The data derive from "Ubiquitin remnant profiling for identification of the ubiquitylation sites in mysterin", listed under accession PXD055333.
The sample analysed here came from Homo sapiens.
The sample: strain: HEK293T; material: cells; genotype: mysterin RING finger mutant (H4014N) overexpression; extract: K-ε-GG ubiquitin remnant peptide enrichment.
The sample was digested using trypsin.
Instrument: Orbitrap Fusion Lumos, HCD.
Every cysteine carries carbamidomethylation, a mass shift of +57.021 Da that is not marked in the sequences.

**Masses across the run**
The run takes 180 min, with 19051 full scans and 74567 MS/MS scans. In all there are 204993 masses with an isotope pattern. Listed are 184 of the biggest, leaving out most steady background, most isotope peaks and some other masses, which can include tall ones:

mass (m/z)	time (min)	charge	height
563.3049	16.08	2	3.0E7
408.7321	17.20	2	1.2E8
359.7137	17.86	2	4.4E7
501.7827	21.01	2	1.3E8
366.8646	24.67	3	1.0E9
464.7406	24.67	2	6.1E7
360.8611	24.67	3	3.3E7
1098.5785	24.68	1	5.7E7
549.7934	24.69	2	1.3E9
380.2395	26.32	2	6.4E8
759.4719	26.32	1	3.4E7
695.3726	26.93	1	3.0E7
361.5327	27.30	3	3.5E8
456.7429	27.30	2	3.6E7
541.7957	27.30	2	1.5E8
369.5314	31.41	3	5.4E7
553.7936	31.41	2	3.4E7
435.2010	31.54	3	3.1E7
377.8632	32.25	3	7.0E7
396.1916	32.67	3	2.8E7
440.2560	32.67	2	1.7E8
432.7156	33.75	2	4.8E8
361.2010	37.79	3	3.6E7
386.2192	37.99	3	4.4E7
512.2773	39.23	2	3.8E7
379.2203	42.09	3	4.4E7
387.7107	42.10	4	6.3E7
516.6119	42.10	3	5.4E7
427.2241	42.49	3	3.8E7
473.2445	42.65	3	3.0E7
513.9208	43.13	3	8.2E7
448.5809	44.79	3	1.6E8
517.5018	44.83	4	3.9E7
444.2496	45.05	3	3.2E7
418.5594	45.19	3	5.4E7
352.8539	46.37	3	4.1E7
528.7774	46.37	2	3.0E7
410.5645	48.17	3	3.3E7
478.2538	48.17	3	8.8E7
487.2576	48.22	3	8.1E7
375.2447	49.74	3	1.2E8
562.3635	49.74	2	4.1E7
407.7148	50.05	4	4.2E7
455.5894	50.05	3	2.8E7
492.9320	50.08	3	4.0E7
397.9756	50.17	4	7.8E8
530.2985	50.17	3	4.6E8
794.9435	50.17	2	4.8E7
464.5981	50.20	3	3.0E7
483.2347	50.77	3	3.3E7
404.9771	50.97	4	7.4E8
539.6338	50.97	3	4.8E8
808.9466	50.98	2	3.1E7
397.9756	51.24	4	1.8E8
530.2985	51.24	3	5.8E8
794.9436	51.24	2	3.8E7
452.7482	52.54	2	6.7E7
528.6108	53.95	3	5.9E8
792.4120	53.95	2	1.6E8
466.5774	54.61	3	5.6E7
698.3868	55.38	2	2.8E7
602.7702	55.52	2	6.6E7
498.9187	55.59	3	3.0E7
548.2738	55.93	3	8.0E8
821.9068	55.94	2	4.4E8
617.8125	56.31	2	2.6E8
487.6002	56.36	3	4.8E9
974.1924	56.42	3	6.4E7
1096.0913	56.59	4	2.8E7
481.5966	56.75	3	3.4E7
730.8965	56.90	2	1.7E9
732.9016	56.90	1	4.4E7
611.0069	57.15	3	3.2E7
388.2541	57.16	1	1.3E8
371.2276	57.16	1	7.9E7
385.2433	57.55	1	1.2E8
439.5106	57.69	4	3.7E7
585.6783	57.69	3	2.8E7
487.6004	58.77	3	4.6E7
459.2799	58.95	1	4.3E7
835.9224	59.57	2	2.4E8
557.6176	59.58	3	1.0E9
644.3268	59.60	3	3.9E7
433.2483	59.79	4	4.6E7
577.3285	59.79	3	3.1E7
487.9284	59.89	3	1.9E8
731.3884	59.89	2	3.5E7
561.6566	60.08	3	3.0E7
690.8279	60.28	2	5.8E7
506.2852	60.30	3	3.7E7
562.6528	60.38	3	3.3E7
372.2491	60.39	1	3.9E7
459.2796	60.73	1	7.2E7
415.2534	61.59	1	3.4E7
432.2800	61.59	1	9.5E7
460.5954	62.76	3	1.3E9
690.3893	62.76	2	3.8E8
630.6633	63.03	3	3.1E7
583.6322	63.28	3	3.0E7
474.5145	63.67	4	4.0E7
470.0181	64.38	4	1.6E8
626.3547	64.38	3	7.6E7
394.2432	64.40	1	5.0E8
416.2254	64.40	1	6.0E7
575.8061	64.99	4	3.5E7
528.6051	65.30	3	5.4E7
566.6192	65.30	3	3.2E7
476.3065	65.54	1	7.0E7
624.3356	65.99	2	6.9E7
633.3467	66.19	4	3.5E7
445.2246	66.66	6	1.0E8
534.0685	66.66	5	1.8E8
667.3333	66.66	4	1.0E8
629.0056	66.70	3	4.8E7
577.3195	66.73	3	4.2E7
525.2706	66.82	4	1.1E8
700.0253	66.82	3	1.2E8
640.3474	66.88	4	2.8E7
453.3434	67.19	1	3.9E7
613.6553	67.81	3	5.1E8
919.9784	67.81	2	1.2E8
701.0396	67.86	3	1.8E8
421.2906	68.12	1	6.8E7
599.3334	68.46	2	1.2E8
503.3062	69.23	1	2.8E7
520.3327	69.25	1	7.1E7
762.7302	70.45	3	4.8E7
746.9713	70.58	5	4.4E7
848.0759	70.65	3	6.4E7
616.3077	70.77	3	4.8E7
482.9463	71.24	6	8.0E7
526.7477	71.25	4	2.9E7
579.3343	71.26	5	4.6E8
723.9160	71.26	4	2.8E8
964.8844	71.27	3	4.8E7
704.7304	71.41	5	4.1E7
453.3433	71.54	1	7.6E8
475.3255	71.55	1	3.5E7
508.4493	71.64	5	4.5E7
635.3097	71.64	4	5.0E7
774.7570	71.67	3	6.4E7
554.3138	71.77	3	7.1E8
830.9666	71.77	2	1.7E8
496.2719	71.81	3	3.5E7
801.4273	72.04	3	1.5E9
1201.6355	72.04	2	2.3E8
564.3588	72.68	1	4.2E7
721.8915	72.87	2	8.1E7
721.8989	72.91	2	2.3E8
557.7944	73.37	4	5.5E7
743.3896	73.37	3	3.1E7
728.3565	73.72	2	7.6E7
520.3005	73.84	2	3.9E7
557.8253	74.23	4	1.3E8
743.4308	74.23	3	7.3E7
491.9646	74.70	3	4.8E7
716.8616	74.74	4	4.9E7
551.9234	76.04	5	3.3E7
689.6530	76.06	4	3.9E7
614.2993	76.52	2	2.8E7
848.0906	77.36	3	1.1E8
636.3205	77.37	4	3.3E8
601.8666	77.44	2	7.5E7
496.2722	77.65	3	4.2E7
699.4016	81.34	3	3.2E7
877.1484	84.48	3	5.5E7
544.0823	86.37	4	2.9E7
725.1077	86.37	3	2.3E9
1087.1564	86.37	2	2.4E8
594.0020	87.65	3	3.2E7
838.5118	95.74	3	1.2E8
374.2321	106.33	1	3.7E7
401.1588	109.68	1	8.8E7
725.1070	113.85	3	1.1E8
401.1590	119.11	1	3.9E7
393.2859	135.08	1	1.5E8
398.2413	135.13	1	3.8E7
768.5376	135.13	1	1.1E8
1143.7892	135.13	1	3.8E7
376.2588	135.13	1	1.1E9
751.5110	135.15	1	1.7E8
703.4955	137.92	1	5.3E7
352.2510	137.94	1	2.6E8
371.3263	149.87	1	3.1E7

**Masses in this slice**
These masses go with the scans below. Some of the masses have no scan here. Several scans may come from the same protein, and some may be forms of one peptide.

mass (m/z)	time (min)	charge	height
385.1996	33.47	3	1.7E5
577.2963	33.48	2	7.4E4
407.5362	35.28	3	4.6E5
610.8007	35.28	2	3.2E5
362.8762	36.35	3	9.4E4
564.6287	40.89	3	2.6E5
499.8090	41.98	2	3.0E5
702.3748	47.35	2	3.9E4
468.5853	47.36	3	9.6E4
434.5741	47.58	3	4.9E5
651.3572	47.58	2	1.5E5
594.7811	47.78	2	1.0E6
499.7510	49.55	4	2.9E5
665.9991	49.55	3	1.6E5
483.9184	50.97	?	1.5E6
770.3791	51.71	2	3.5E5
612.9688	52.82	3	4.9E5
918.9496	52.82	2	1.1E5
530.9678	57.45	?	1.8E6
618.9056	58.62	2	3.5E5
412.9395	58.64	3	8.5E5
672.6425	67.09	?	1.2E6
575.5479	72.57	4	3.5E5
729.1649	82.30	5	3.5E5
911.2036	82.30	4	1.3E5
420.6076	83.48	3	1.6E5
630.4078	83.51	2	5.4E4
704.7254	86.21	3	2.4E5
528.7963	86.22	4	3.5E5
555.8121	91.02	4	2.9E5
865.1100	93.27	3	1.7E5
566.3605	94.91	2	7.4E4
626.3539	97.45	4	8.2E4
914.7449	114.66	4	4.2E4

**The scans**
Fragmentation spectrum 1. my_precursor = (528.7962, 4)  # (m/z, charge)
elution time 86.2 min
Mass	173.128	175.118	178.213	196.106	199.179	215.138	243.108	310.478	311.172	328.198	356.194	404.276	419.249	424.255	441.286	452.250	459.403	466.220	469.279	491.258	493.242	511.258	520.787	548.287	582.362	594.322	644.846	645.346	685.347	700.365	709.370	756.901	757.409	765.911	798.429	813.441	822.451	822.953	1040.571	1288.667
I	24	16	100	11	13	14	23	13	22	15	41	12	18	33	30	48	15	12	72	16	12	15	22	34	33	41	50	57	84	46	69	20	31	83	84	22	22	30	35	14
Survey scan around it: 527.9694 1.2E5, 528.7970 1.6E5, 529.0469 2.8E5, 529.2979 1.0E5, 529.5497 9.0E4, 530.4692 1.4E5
Ions assigned: 175.118 is y(1), 243.108 is int(GAN), 328.198 is a(4), 356.194 is b(4), 419.249 is y(3), 441.286 is a(5), 452.250 is b(5)-NH3, 469.279 is b(5), 491.258 is int(TFK[GG]), 520.787 is y(7)++, 548.287 is y(4), 582.362 is b(6), 594.322 is y(8)++, 644.846 is y(9)++, 645.346 is y(9)++ isotope, 685.347 is y(5), 700.365 is y(10)-H2O++, 709.370 is y(10)++, 756.901 is y(11)-H2O++, 757.409 is y(11)-H2O++ isotope, 765.911 is y(11)++, 798.429 is y(6), 813.441 is y(12)-H2O++, 822.451 is y(12)++, 822.953 is y(12)++ isotope, 1040.571 is y(7)
Rank 1: LGANILLETFK[GG]IHEMIR (0.99)

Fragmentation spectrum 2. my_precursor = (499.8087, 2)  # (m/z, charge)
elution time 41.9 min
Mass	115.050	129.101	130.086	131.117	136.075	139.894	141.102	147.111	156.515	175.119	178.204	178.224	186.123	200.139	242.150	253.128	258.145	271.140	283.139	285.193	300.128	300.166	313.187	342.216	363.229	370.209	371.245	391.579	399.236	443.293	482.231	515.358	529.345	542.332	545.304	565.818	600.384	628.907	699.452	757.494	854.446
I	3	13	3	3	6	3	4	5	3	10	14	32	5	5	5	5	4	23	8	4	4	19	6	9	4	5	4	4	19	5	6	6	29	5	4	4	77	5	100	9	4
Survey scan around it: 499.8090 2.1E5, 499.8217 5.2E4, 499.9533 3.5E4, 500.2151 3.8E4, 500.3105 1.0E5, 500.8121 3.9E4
Ions assigned: 175.119 is y(1), 242.150 is int(GAL), 283.139 is b(2)-NH3, 300.166 is b(2), 313.187 is int(AGAL), 342.216 is int(K[GG]V), 371.245 is a(3), 399.236 is b(3), 529.345 is y(5), 600.384 is y(6), 699.452 is y(7)
Rank 1: GK[GG]VAGALLR (0.95)

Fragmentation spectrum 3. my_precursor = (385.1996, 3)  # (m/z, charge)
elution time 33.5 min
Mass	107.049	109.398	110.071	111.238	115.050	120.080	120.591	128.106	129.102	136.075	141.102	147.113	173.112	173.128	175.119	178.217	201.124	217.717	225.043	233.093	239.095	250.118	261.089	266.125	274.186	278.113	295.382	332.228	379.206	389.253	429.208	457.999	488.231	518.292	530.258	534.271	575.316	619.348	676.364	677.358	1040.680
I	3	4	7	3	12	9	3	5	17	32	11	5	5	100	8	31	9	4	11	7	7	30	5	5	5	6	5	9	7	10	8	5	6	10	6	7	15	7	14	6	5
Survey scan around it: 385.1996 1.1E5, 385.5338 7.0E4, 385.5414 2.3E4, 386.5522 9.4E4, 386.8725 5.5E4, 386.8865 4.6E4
Ions assigned: 129.102 is y(1)-H2O, 136.075 is imm. Y, 147.113 is y(1), 173.128 is a(2), 201.124 is b(2), 250.118 is int(NY-CO), 278.113 is int(NY), 389.253 is y(2), 429.208 is int(GEK[GG]), 518.292 is y(3), 530.258 is int(TGEK[GG]), 575.316 is y(4), 676.364 is y(5)
Rank 1: SLNYTGEK[GG]K (0.99)

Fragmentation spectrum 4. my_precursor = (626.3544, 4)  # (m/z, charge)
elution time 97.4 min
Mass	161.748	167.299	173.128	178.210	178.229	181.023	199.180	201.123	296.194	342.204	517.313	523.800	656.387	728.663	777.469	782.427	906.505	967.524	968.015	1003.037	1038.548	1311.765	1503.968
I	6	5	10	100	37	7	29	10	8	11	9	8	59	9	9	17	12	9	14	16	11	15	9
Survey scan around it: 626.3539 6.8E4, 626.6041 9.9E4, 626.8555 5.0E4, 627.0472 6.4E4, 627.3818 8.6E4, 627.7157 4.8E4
Ions assigned: 199.180 is a(2), 296.194 is b(3)-H2O, 517.313 is y(4), 777.469 is y(6), 906.505 is y(7), 967.524 is y(15)++, 1003.037 is y(16)++, 1038.548 is y(17)++
Rank 1: ILSLAAEK[GG]TADKLQEFLQTLR (0.50); alternatively ILSLAAEKTADK[GG]LQEFLQTLR (0.40)

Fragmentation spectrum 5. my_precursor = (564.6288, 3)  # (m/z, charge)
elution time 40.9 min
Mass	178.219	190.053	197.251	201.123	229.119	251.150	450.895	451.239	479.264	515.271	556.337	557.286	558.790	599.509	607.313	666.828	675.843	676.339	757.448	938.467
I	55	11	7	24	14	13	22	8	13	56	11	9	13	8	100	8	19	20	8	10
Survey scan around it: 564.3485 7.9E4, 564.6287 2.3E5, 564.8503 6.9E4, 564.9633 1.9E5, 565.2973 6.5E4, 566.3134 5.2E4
Ions assigned: 201.123 is a(2), 229.119 is b(2), 251.150 is int(LH), 450.895 is y(10)+++, 479.264 is b(4), 515.271 is y(7)++, 558.790 is y(8)++, 607.313 is y(9)++, 675.843 is y(10)++, 676.339 is y(10)++ isotope
Rank 1: DLLHPSPEEEK[GG]RK (0.60); alternatively DLLHPSPEEEKRK[GG] (0.30)

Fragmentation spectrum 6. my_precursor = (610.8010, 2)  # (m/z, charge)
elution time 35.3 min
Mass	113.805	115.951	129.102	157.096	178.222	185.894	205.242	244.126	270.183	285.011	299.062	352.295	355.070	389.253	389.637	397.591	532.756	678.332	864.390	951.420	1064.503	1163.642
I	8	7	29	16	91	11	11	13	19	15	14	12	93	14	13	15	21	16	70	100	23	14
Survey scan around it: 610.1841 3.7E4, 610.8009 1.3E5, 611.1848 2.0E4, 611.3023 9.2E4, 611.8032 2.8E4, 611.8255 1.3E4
Ions assigned: 129.102 is a(2), 157.096 is b(2), 270.183 is b(3), 389.253 is y(2), 532.756 is y(8)++, 678.332 is y(4), 864.390 is y(6), 951.420 is y(7), 1064.503 is y(8)
Rank 1: GVLSGEECK[GG]K (0.90); alternatively GVLSGEECKK[GG] (0.05)

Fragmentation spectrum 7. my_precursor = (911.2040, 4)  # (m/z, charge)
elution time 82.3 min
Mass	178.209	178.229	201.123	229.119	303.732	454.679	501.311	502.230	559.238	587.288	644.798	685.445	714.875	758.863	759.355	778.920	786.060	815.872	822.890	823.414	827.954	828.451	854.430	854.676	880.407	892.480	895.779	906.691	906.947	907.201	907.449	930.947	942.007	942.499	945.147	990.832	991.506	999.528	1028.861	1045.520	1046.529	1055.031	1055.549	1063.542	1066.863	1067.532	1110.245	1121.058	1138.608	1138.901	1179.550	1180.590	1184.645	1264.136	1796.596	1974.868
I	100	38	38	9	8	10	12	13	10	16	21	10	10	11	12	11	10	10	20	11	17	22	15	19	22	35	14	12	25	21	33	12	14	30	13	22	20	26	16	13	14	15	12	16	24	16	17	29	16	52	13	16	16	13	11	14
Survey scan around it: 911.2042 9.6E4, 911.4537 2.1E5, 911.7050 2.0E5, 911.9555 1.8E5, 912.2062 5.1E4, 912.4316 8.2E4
Ions assigned: 201.123 is a(2), 229.119 is b(2), 501.311 is y(4), 502.230 is b(9)++, 559.238 is b(5), 587.288 is b(11)++, 644.798 is b(12)++, 685.445 is y(6), 758.863 is b(14)++, 822.890 is b(15)++, 827.954 is y(13)++, 828.451 is y(13)++ isotope, 880.407 is b(16)++, 892.480 is y(14)++, 906.691 is p-H2O++++, 906.947 is p-NH3++++, 907.201 is p-NH3++++ isotope, 907.449 is p-NH3++++ 2nd isotope, 942.007 is y(15)++, 945.147 is y(24)+++, 990.832 is y(25)+++, 999.528 is y(16)++, 1055.031 is y(17)-NH3++, 1063.542 is y(17)++, 1066.863 is y(27)+++, 1121.058 is y(18)++, 1184.645 is y(10)
Rank 1: DLSQDIHGHLGDIDQDVEVEK[GG]TNHFAIVNLR (0.99)

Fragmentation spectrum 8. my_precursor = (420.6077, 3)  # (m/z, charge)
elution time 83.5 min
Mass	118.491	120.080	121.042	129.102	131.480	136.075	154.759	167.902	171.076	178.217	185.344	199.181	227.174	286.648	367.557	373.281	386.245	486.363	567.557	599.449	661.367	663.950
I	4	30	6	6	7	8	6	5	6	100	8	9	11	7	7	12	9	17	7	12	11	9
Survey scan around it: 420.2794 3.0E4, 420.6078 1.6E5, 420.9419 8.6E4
Ions assigned: 120.080 is imm. F, 129.102 is y(1)-H2O, 373.281 is y(3), 486.363 is y(4), 599.449 is y(5), 661.367 is b(7)
Rank 1: KSAVAGFLLLLK (0.90)

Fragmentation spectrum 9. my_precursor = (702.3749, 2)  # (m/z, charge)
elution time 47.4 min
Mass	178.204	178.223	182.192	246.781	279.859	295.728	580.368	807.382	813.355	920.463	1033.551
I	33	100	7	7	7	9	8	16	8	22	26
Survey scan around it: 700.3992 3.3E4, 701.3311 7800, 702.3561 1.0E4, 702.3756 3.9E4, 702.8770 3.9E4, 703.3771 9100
Ions assigned: 807.382 is y(7), 920.463 is y(8), 1033.551 is y(9)
Rank 1: K[GG]QLINTLCSGR (0.90)

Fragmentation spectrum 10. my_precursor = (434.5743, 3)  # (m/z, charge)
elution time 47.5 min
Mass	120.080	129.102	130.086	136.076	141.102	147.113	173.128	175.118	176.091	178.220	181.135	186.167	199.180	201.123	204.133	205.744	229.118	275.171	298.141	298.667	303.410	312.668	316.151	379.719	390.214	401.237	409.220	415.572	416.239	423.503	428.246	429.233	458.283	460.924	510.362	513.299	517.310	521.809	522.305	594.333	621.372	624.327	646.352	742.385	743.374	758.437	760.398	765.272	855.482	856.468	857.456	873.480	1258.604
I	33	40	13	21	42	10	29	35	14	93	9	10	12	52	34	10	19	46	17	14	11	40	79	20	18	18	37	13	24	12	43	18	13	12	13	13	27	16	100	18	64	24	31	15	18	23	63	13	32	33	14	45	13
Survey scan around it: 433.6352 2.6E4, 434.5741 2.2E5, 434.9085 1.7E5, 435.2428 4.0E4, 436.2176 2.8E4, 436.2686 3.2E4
Ions assigned: 129.102 is y(1)-H2O, 130.086 is y(1)-NH3, 147.113 is y(1), 173.128 is a(2), 201.123 is b(2), 204.133 is y(2), 229.118 is int(DI), 275.171 is y(3), 298.141 is b(3)-H2O, 316.151 is b(3), 401.237 is a(4), 429.233 is b(4), 517.310 is y(4), 646.352 is y(5), 742.385 is y(6)-H2O, 743.374 is y(6)-NH3, 760.398 is y(6), 873.480 is y(7)
Rank 1: LSDILNEK[GG]AGK (0.99)

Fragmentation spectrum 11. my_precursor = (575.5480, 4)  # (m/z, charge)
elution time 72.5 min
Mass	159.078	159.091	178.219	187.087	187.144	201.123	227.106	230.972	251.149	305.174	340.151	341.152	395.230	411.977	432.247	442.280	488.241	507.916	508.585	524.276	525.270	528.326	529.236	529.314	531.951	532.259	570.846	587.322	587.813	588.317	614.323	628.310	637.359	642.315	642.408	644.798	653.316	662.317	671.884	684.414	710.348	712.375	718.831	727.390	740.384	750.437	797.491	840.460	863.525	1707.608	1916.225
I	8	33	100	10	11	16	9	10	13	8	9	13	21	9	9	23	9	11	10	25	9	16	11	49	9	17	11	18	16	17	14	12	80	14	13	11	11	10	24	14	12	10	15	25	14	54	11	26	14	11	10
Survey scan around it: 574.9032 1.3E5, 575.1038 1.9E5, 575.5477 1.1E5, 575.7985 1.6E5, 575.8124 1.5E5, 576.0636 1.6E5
Ions assigned: 340.151 is b(6)++, 395.230 is y(3), 524.276 is y(4), 637.359 is y(5), 718.831 is b(12)++, 750.437 is y(6), 863.525 is y(7)
Rank 1: MPNQHACK[GG]LGANILLETFK (0.90)

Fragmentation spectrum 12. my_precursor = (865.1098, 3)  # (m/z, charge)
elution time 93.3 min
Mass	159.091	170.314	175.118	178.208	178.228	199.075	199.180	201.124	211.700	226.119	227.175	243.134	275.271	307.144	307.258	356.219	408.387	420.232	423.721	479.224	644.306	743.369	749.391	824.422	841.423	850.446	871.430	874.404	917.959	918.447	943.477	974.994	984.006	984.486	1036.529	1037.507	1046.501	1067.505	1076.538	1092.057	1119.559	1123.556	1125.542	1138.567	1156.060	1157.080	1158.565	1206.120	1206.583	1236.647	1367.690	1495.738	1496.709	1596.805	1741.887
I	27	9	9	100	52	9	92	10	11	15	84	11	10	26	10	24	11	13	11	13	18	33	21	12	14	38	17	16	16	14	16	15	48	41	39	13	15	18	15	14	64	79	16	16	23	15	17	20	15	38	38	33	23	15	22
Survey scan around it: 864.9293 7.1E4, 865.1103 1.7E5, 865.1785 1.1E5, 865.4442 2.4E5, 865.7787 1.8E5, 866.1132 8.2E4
Ions assigned: 159.091 is imm. W, 199.180 is a(2), 201.124 is int(LS), 226.119 is int(PQ), 227.175 is b(2), 243.134 is int(LE), 307.144 is y(2), 356.219 is b(3), 420.232 is y(3), 644.306 is int(PSSPQF), 749.391 is y(5), 850.446 is y(6), 871.430 is y(13)++, 974.994 is y(15)-H2O++, 984.006 is y(15)++, 1036.529 is y(7), 1119.559 is y(18)++, 1123.556 is y(8), 1236.647 is y(9), 1367.690 is y(10), 1495.738 is y(11), 1741.887 is y(13)
Rank 1: LLEPSSPQFVQMLSWTSK[GG]ICK (0.99)

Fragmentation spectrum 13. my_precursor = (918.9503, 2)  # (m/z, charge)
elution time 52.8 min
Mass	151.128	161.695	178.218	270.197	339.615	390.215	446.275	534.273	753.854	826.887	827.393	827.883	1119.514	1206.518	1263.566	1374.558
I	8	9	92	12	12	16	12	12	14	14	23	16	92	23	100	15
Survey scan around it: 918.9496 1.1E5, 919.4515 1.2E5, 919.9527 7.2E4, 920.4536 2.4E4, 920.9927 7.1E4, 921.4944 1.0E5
Ions assigned: 390.215 is int(FK[GG]), 446.275 is y(4), 826.887 is y(14)++, 827.393 is y(14)++ isotope, 1119.514 is y(10), 1206.518 is y(11), 1263.566 is y(12)
Rank 1: AIFK[GG]GSPCSEEAGTLR (0.90)

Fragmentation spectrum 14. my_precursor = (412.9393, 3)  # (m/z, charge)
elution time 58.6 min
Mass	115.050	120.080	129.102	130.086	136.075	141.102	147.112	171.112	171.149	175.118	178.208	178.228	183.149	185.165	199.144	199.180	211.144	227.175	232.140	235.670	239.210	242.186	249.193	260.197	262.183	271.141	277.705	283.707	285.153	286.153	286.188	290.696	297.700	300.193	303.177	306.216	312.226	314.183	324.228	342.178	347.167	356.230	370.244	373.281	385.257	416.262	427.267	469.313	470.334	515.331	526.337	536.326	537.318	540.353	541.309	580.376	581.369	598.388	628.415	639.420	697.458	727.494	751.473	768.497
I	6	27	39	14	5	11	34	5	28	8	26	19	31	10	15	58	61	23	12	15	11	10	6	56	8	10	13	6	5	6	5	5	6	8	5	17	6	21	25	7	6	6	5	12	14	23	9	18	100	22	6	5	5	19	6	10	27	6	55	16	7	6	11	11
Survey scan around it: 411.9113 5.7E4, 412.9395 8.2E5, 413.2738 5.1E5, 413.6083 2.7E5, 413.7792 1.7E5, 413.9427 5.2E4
Ions assigned: 129.102 is y(1)-H2O, 130.086 is y(1)-NH3, 147.112 is y(1), 199.180 is a(2), 227.175 is b(2), 235.670 is y(4)++, 242.186 is y(2)-H2O, 260.197 is y(2), 324.228 is int(PLL), 373.281 is y(3), 427.267 is int(LK[GG]A), 469.313 is b(3), 470.334 is y(4), 526.337 is int(LK[GG]AV), 540.353 is b(4), 541.309 is int(K[GG]AVQ), 581.369 is y(5)-NH3, 598.388 is y(5), 639.420 is b(5), 697.458 is y(6), 751.473 is y(7)-NH3, 768.497 is y(7)
Rank 1: LLK[GG]AVQPLLK (0.99)
Further peaks fit a co-eluting peptide: VVLVLAGR, 2+, precursor 413.78. Ions: 175.118 is y(1), 199.144 is b(2), 232.140 is y(2), 303.177 is y(3), 312.226 is b(3), 416.262 is y(4), 515.331 is y(5), 628.415 is y(6)

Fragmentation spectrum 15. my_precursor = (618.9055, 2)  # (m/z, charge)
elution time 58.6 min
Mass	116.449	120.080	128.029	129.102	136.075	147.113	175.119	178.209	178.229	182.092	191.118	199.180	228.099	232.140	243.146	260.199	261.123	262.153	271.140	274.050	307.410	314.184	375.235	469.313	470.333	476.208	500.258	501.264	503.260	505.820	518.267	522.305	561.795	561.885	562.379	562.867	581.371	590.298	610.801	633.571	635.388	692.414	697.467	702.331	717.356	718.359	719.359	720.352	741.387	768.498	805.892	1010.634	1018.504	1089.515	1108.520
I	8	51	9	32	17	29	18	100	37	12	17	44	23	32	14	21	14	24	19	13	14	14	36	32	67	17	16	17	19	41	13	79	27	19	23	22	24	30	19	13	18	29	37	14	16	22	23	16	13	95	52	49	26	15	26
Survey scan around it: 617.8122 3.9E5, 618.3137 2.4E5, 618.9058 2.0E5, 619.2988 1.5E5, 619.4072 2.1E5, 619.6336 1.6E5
The same neutral mass as scan 14, at another charge and at about the same time. The peaks in common include scan 14's b(3), y(1), y(2), y(4), y(6) and y(7).
Ions assigned: 129.102 is y(1)-H2O, 147.113 is y(1), 199.180 is a(2), 260.199 is y(2), 375.235 is b(6)-H2O++, 469.313 is b(3), 470.333 is y(4), 505.820 is y(8)++, 697.467 is y(6), 768.498 is y(7), 1010.634 is y(8)
Rank 1: LLK[GG]AVQPLLK (0.99)

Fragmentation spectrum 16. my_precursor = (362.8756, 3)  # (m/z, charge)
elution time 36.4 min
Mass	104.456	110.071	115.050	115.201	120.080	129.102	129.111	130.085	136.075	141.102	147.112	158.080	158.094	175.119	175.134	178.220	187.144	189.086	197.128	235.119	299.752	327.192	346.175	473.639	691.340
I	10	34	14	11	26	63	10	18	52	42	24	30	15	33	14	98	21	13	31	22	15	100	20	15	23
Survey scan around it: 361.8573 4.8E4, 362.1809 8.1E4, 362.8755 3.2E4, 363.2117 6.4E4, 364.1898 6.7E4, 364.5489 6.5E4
Ions assigned: nothing assigned
Rank 1: no reliable match

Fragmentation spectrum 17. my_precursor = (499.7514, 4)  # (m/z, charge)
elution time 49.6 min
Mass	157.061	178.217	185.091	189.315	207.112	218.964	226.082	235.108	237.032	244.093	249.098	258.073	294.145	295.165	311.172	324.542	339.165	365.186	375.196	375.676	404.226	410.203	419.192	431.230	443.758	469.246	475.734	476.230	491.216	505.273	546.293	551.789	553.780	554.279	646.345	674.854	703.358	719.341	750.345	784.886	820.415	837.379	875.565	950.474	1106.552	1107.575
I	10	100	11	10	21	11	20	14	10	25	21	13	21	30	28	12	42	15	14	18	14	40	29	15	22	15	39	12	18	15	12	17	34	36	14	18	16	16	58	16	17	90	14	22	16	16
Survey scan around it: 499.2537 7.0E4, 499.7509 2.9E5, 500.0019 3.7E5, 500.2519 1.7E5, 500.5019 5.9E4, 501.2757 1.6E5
Ions assigned: 207.112 is int(AY-CO), 226.082 is b(2)-H2O, 235.108 is int(AY), 244.093 is b(2), 339.165 is b(3)-H2O, 375.676 is y(6)++, 410.203 is b(4)-H2O, 419.192 is y(7)++, 469.246 is y(12)+++, 475.734 is y(8)++, 553.780 is y(10)++, 554.279 is y(10)++ isotope, 674.854 is y(11)++, 703.358 is y(12)++, 750.345 is y(6), 784.886 is y(13)++, 820.415 is y(14)++, 837.379 is y(7), 1106.552 is y(10)
Rank 1: ENLAYGK[GG]GVLSGEECKK (0.99)

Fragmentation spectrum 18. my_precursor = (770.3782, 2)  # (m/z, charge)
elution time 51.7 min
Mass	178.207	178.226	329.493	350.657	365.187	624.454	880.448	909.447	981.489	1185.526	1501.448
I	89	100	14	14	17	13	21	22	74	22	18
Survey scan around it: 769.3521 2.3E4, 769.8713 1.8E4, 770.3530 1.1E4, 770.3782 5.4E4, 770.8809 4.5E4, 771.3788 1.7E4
Ions assigned: 365.187 is y(3), 880.448 is y(8), 981.489 is y(9)
Rank 1: MANK[GG]TSDSLLSMK (0.90)

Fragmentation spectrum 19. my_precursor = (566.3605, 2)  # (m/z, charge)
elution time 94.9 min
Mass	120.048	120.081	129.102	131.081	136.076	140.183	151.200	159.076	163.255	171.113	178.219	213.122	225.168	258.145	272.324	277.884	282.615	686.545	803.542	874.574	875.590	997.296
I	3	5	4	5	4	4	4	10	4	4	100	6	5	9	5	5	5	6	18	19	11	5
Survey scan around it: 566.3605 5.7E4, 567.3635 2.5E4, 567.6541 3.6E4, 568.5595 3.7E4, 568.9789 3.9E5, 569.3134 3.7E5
Ions assigned: 120.081 is imm. F, 129.102 is y(1)-H2O, 131.081 is a(2), 159.076 is b(2), 258.145 is b(3), 803.542 is y(7), 874.574 is y(8)
Rank 1: SAVAGFLLLLK (0.90)

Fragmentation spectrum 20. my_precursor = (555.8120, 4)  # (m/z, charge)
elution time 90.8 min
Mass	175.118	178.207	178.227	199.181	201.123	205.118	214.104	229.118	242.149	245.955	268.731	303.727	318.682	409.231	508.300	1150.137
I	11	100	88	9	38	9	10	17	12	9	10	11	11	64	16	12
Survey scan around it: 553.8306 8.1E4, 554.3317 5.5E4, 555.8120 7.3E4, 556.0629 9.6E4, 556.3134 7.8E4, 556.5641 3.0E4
Ions assigned: 175.118 is y(1), 201.123 is a(2), 205.118 is y(3)++, 229.118 is b(2), 409.231 is y(3), 508.300 is y(4)
Rank 1: DLQLLQGSK[GG]FLQNLVPHR (0.60)

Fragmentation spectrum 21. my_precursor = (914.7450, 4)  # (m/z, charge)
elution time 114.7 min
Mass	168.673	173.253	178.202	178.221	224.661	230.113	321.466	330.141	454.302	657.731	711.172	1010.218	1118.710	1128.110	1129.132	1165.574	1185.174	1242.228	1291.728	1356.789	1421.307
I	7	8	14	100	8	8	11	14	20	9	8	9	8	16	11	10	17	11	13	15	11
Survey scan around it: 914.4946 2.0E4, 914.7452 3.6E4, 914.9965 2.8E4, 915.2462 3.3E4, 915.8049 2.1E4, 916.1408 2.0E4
Ions assigned: 330.141 is b(3), 454.302 is y(4), 1128.110 is y(18)++, 1291.728 is y(21)++
Rank 1: NSQLANSVMQTLLSQLKQFYEPK[GG]PDLLPPLK isolated at M+1 (0.30); alternatively NSQLANSVMQTLLSQLK[GG]QFYEPKPDLLPPLK isolated at M+1 (0.30)

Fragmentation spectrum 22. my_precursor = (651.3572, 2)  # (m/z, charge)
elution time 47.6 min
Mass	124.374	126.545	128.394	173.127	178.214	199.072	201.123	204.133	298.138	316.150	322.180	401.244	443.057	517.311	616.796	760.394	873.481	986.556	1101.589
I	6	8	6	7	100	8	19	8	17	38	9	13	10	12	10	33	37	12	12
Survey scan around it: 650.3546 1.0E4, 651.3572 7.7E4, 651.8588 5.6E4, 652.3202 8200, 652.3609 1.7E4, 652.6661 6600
Same neutral mass as scan 10, at another charge and at about the same time. Shared peaks include scan 10's b(2), b(3), y(2), y(4), y(6) and y(7).
Ions assigned: 173.127 is a(2), 201.123 is b(2), 204.133 is y(2), 298.138 is b(3)-H2O, 316.150 is b(3), 517.311 is y(4), 760.394 is y(6), 873.481 is y(7), 986.556 is y(8), 1101.589 is y(9)
Rank 1: LSDILNEK[GG]AGK (0.95)

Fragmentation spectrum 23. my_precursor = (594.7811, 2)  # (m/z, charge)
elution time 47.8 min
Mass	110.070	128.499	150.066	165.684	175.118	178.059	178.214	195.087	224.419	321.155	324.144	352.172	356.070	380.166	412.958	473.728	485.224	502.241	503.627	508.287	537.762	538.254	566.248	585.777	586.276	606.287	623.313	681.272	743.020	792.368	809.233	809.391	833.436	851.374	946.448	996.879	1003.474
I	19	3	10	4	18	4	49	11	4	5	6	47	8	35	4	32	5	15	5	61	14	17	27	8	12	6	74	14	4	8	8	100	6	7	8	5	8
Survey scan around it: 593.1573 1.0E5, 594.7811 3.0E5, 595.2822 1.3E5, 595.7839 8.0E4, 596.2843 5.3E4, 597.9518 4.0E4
Ions assigned: nothing assigned
Rank 1: not identified

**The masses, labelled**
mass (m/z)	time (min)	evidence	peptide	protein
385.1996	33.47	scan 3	SLNYTGEK[GG]K	FANCI
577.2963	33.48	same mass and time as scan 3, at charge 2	SLNYTGEK[GG]K	FANCI
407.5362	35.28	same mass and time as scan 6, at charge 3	GVLSGEECK[GG]K (site uncertain)	FANCI
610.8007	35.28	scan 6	GVLSGEECK[GG]K (site uncertain)	FANCI
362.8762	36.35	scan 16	unassigned	-
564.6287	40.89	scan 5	DLLHPSPEEEK[GG]RK (site uncertain)	RPS27
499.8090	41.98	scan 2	GK[GG]VAGALLR	FANCI
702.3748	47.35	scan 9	K[GG]QLINTLCSGR	FANCI
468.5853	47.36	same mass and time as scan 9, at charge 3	K[GG]QLINTLCSGR	FANCI
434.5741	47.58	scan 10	LSDILNEK[GG]AGK	FANCI
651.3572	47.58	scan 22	LSDILNEK[GG]AGK	FANCI
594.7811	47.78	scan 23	unassigned	-
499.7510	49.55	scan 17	ENLAYGK[GG]GVLSGEECKK	FANCI
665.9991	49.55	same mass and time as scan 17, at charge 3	ENLAYGK[GG]GVLSGEECKK	FANCI
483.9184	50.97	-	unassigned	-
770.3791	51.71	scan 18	MANK[GG]TSDSLLSMK	FANCI
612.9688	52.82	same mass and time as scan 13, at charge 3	AIFK[GG]GSPCSEEAGTLR	FANCI
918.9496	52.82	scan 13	AIFK[GG]GSPCSEEAGTLR	FANCI
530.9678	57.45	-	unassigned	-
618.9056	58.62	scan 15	LLK[GG]AVQPLLK	FANCI
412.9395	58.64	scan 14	LLK[GG]AVQPLLK	FANCI
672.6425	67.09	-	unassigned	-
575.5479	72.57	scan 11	MPNQHACK[GG]LGANILLETFK	FANCI
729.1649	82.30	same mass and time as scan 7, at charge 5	DLSQDIHGHLGDIDQDVEVEK[GG]TNHFAIVNLR	FANCI
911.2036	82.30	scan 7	DLSQDIHGHLGDIDQDVEVEK[GG]TNHFAIVNLR	FANCI
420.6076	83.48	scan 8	KSAVAGFLLLLK	FANCI
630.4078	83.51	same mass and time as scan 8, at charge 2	KSAVAGFLLLLK	FANCI
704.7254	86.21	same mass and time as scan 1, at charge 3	LGANILLETFK[GG]IHEMIR	FANCI
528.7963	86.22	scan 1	LGANILLETFK[GG]IHEMIR	FANCI
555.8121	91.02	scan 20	DLQLLQGSK[GG]FLQNLVPHR (uncertain)	FANCI, if the peptide is right
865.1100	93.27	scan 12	LLEPSSPQFVQMLSWTSK[GG]ICK	FANCI
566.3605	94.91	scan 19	SAVAGFLLLLK	FANCI
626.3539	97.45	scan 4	ILSLAAEK[GG]TADKLQEFLQTLR (site uncertain)	FANCI
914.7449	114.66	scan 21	NSQLANSVMQTLLSQLKQFYEPK[GG]PDLLPPLK isolated at M+1 (only a guess)	FANCI, if the peptide is right

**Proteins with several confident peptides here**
- Scans 1, 2, 3, 4, 6, 7, 8, 9, 10, 11, 12, 13, 14, 15, 17, 18, 19 and 22: 16 peptides of Fanconi anemia group I protein (FANCI, Q9NVI1). These scans cover residues 5-25, 40-64, 142-168, 413-437, 499-508, 534-545, 781-791, 796-808, 995-1015, 1048-1078 and 1222-1230 of its 1328 residues. Scans 20 and 21 may belong here too.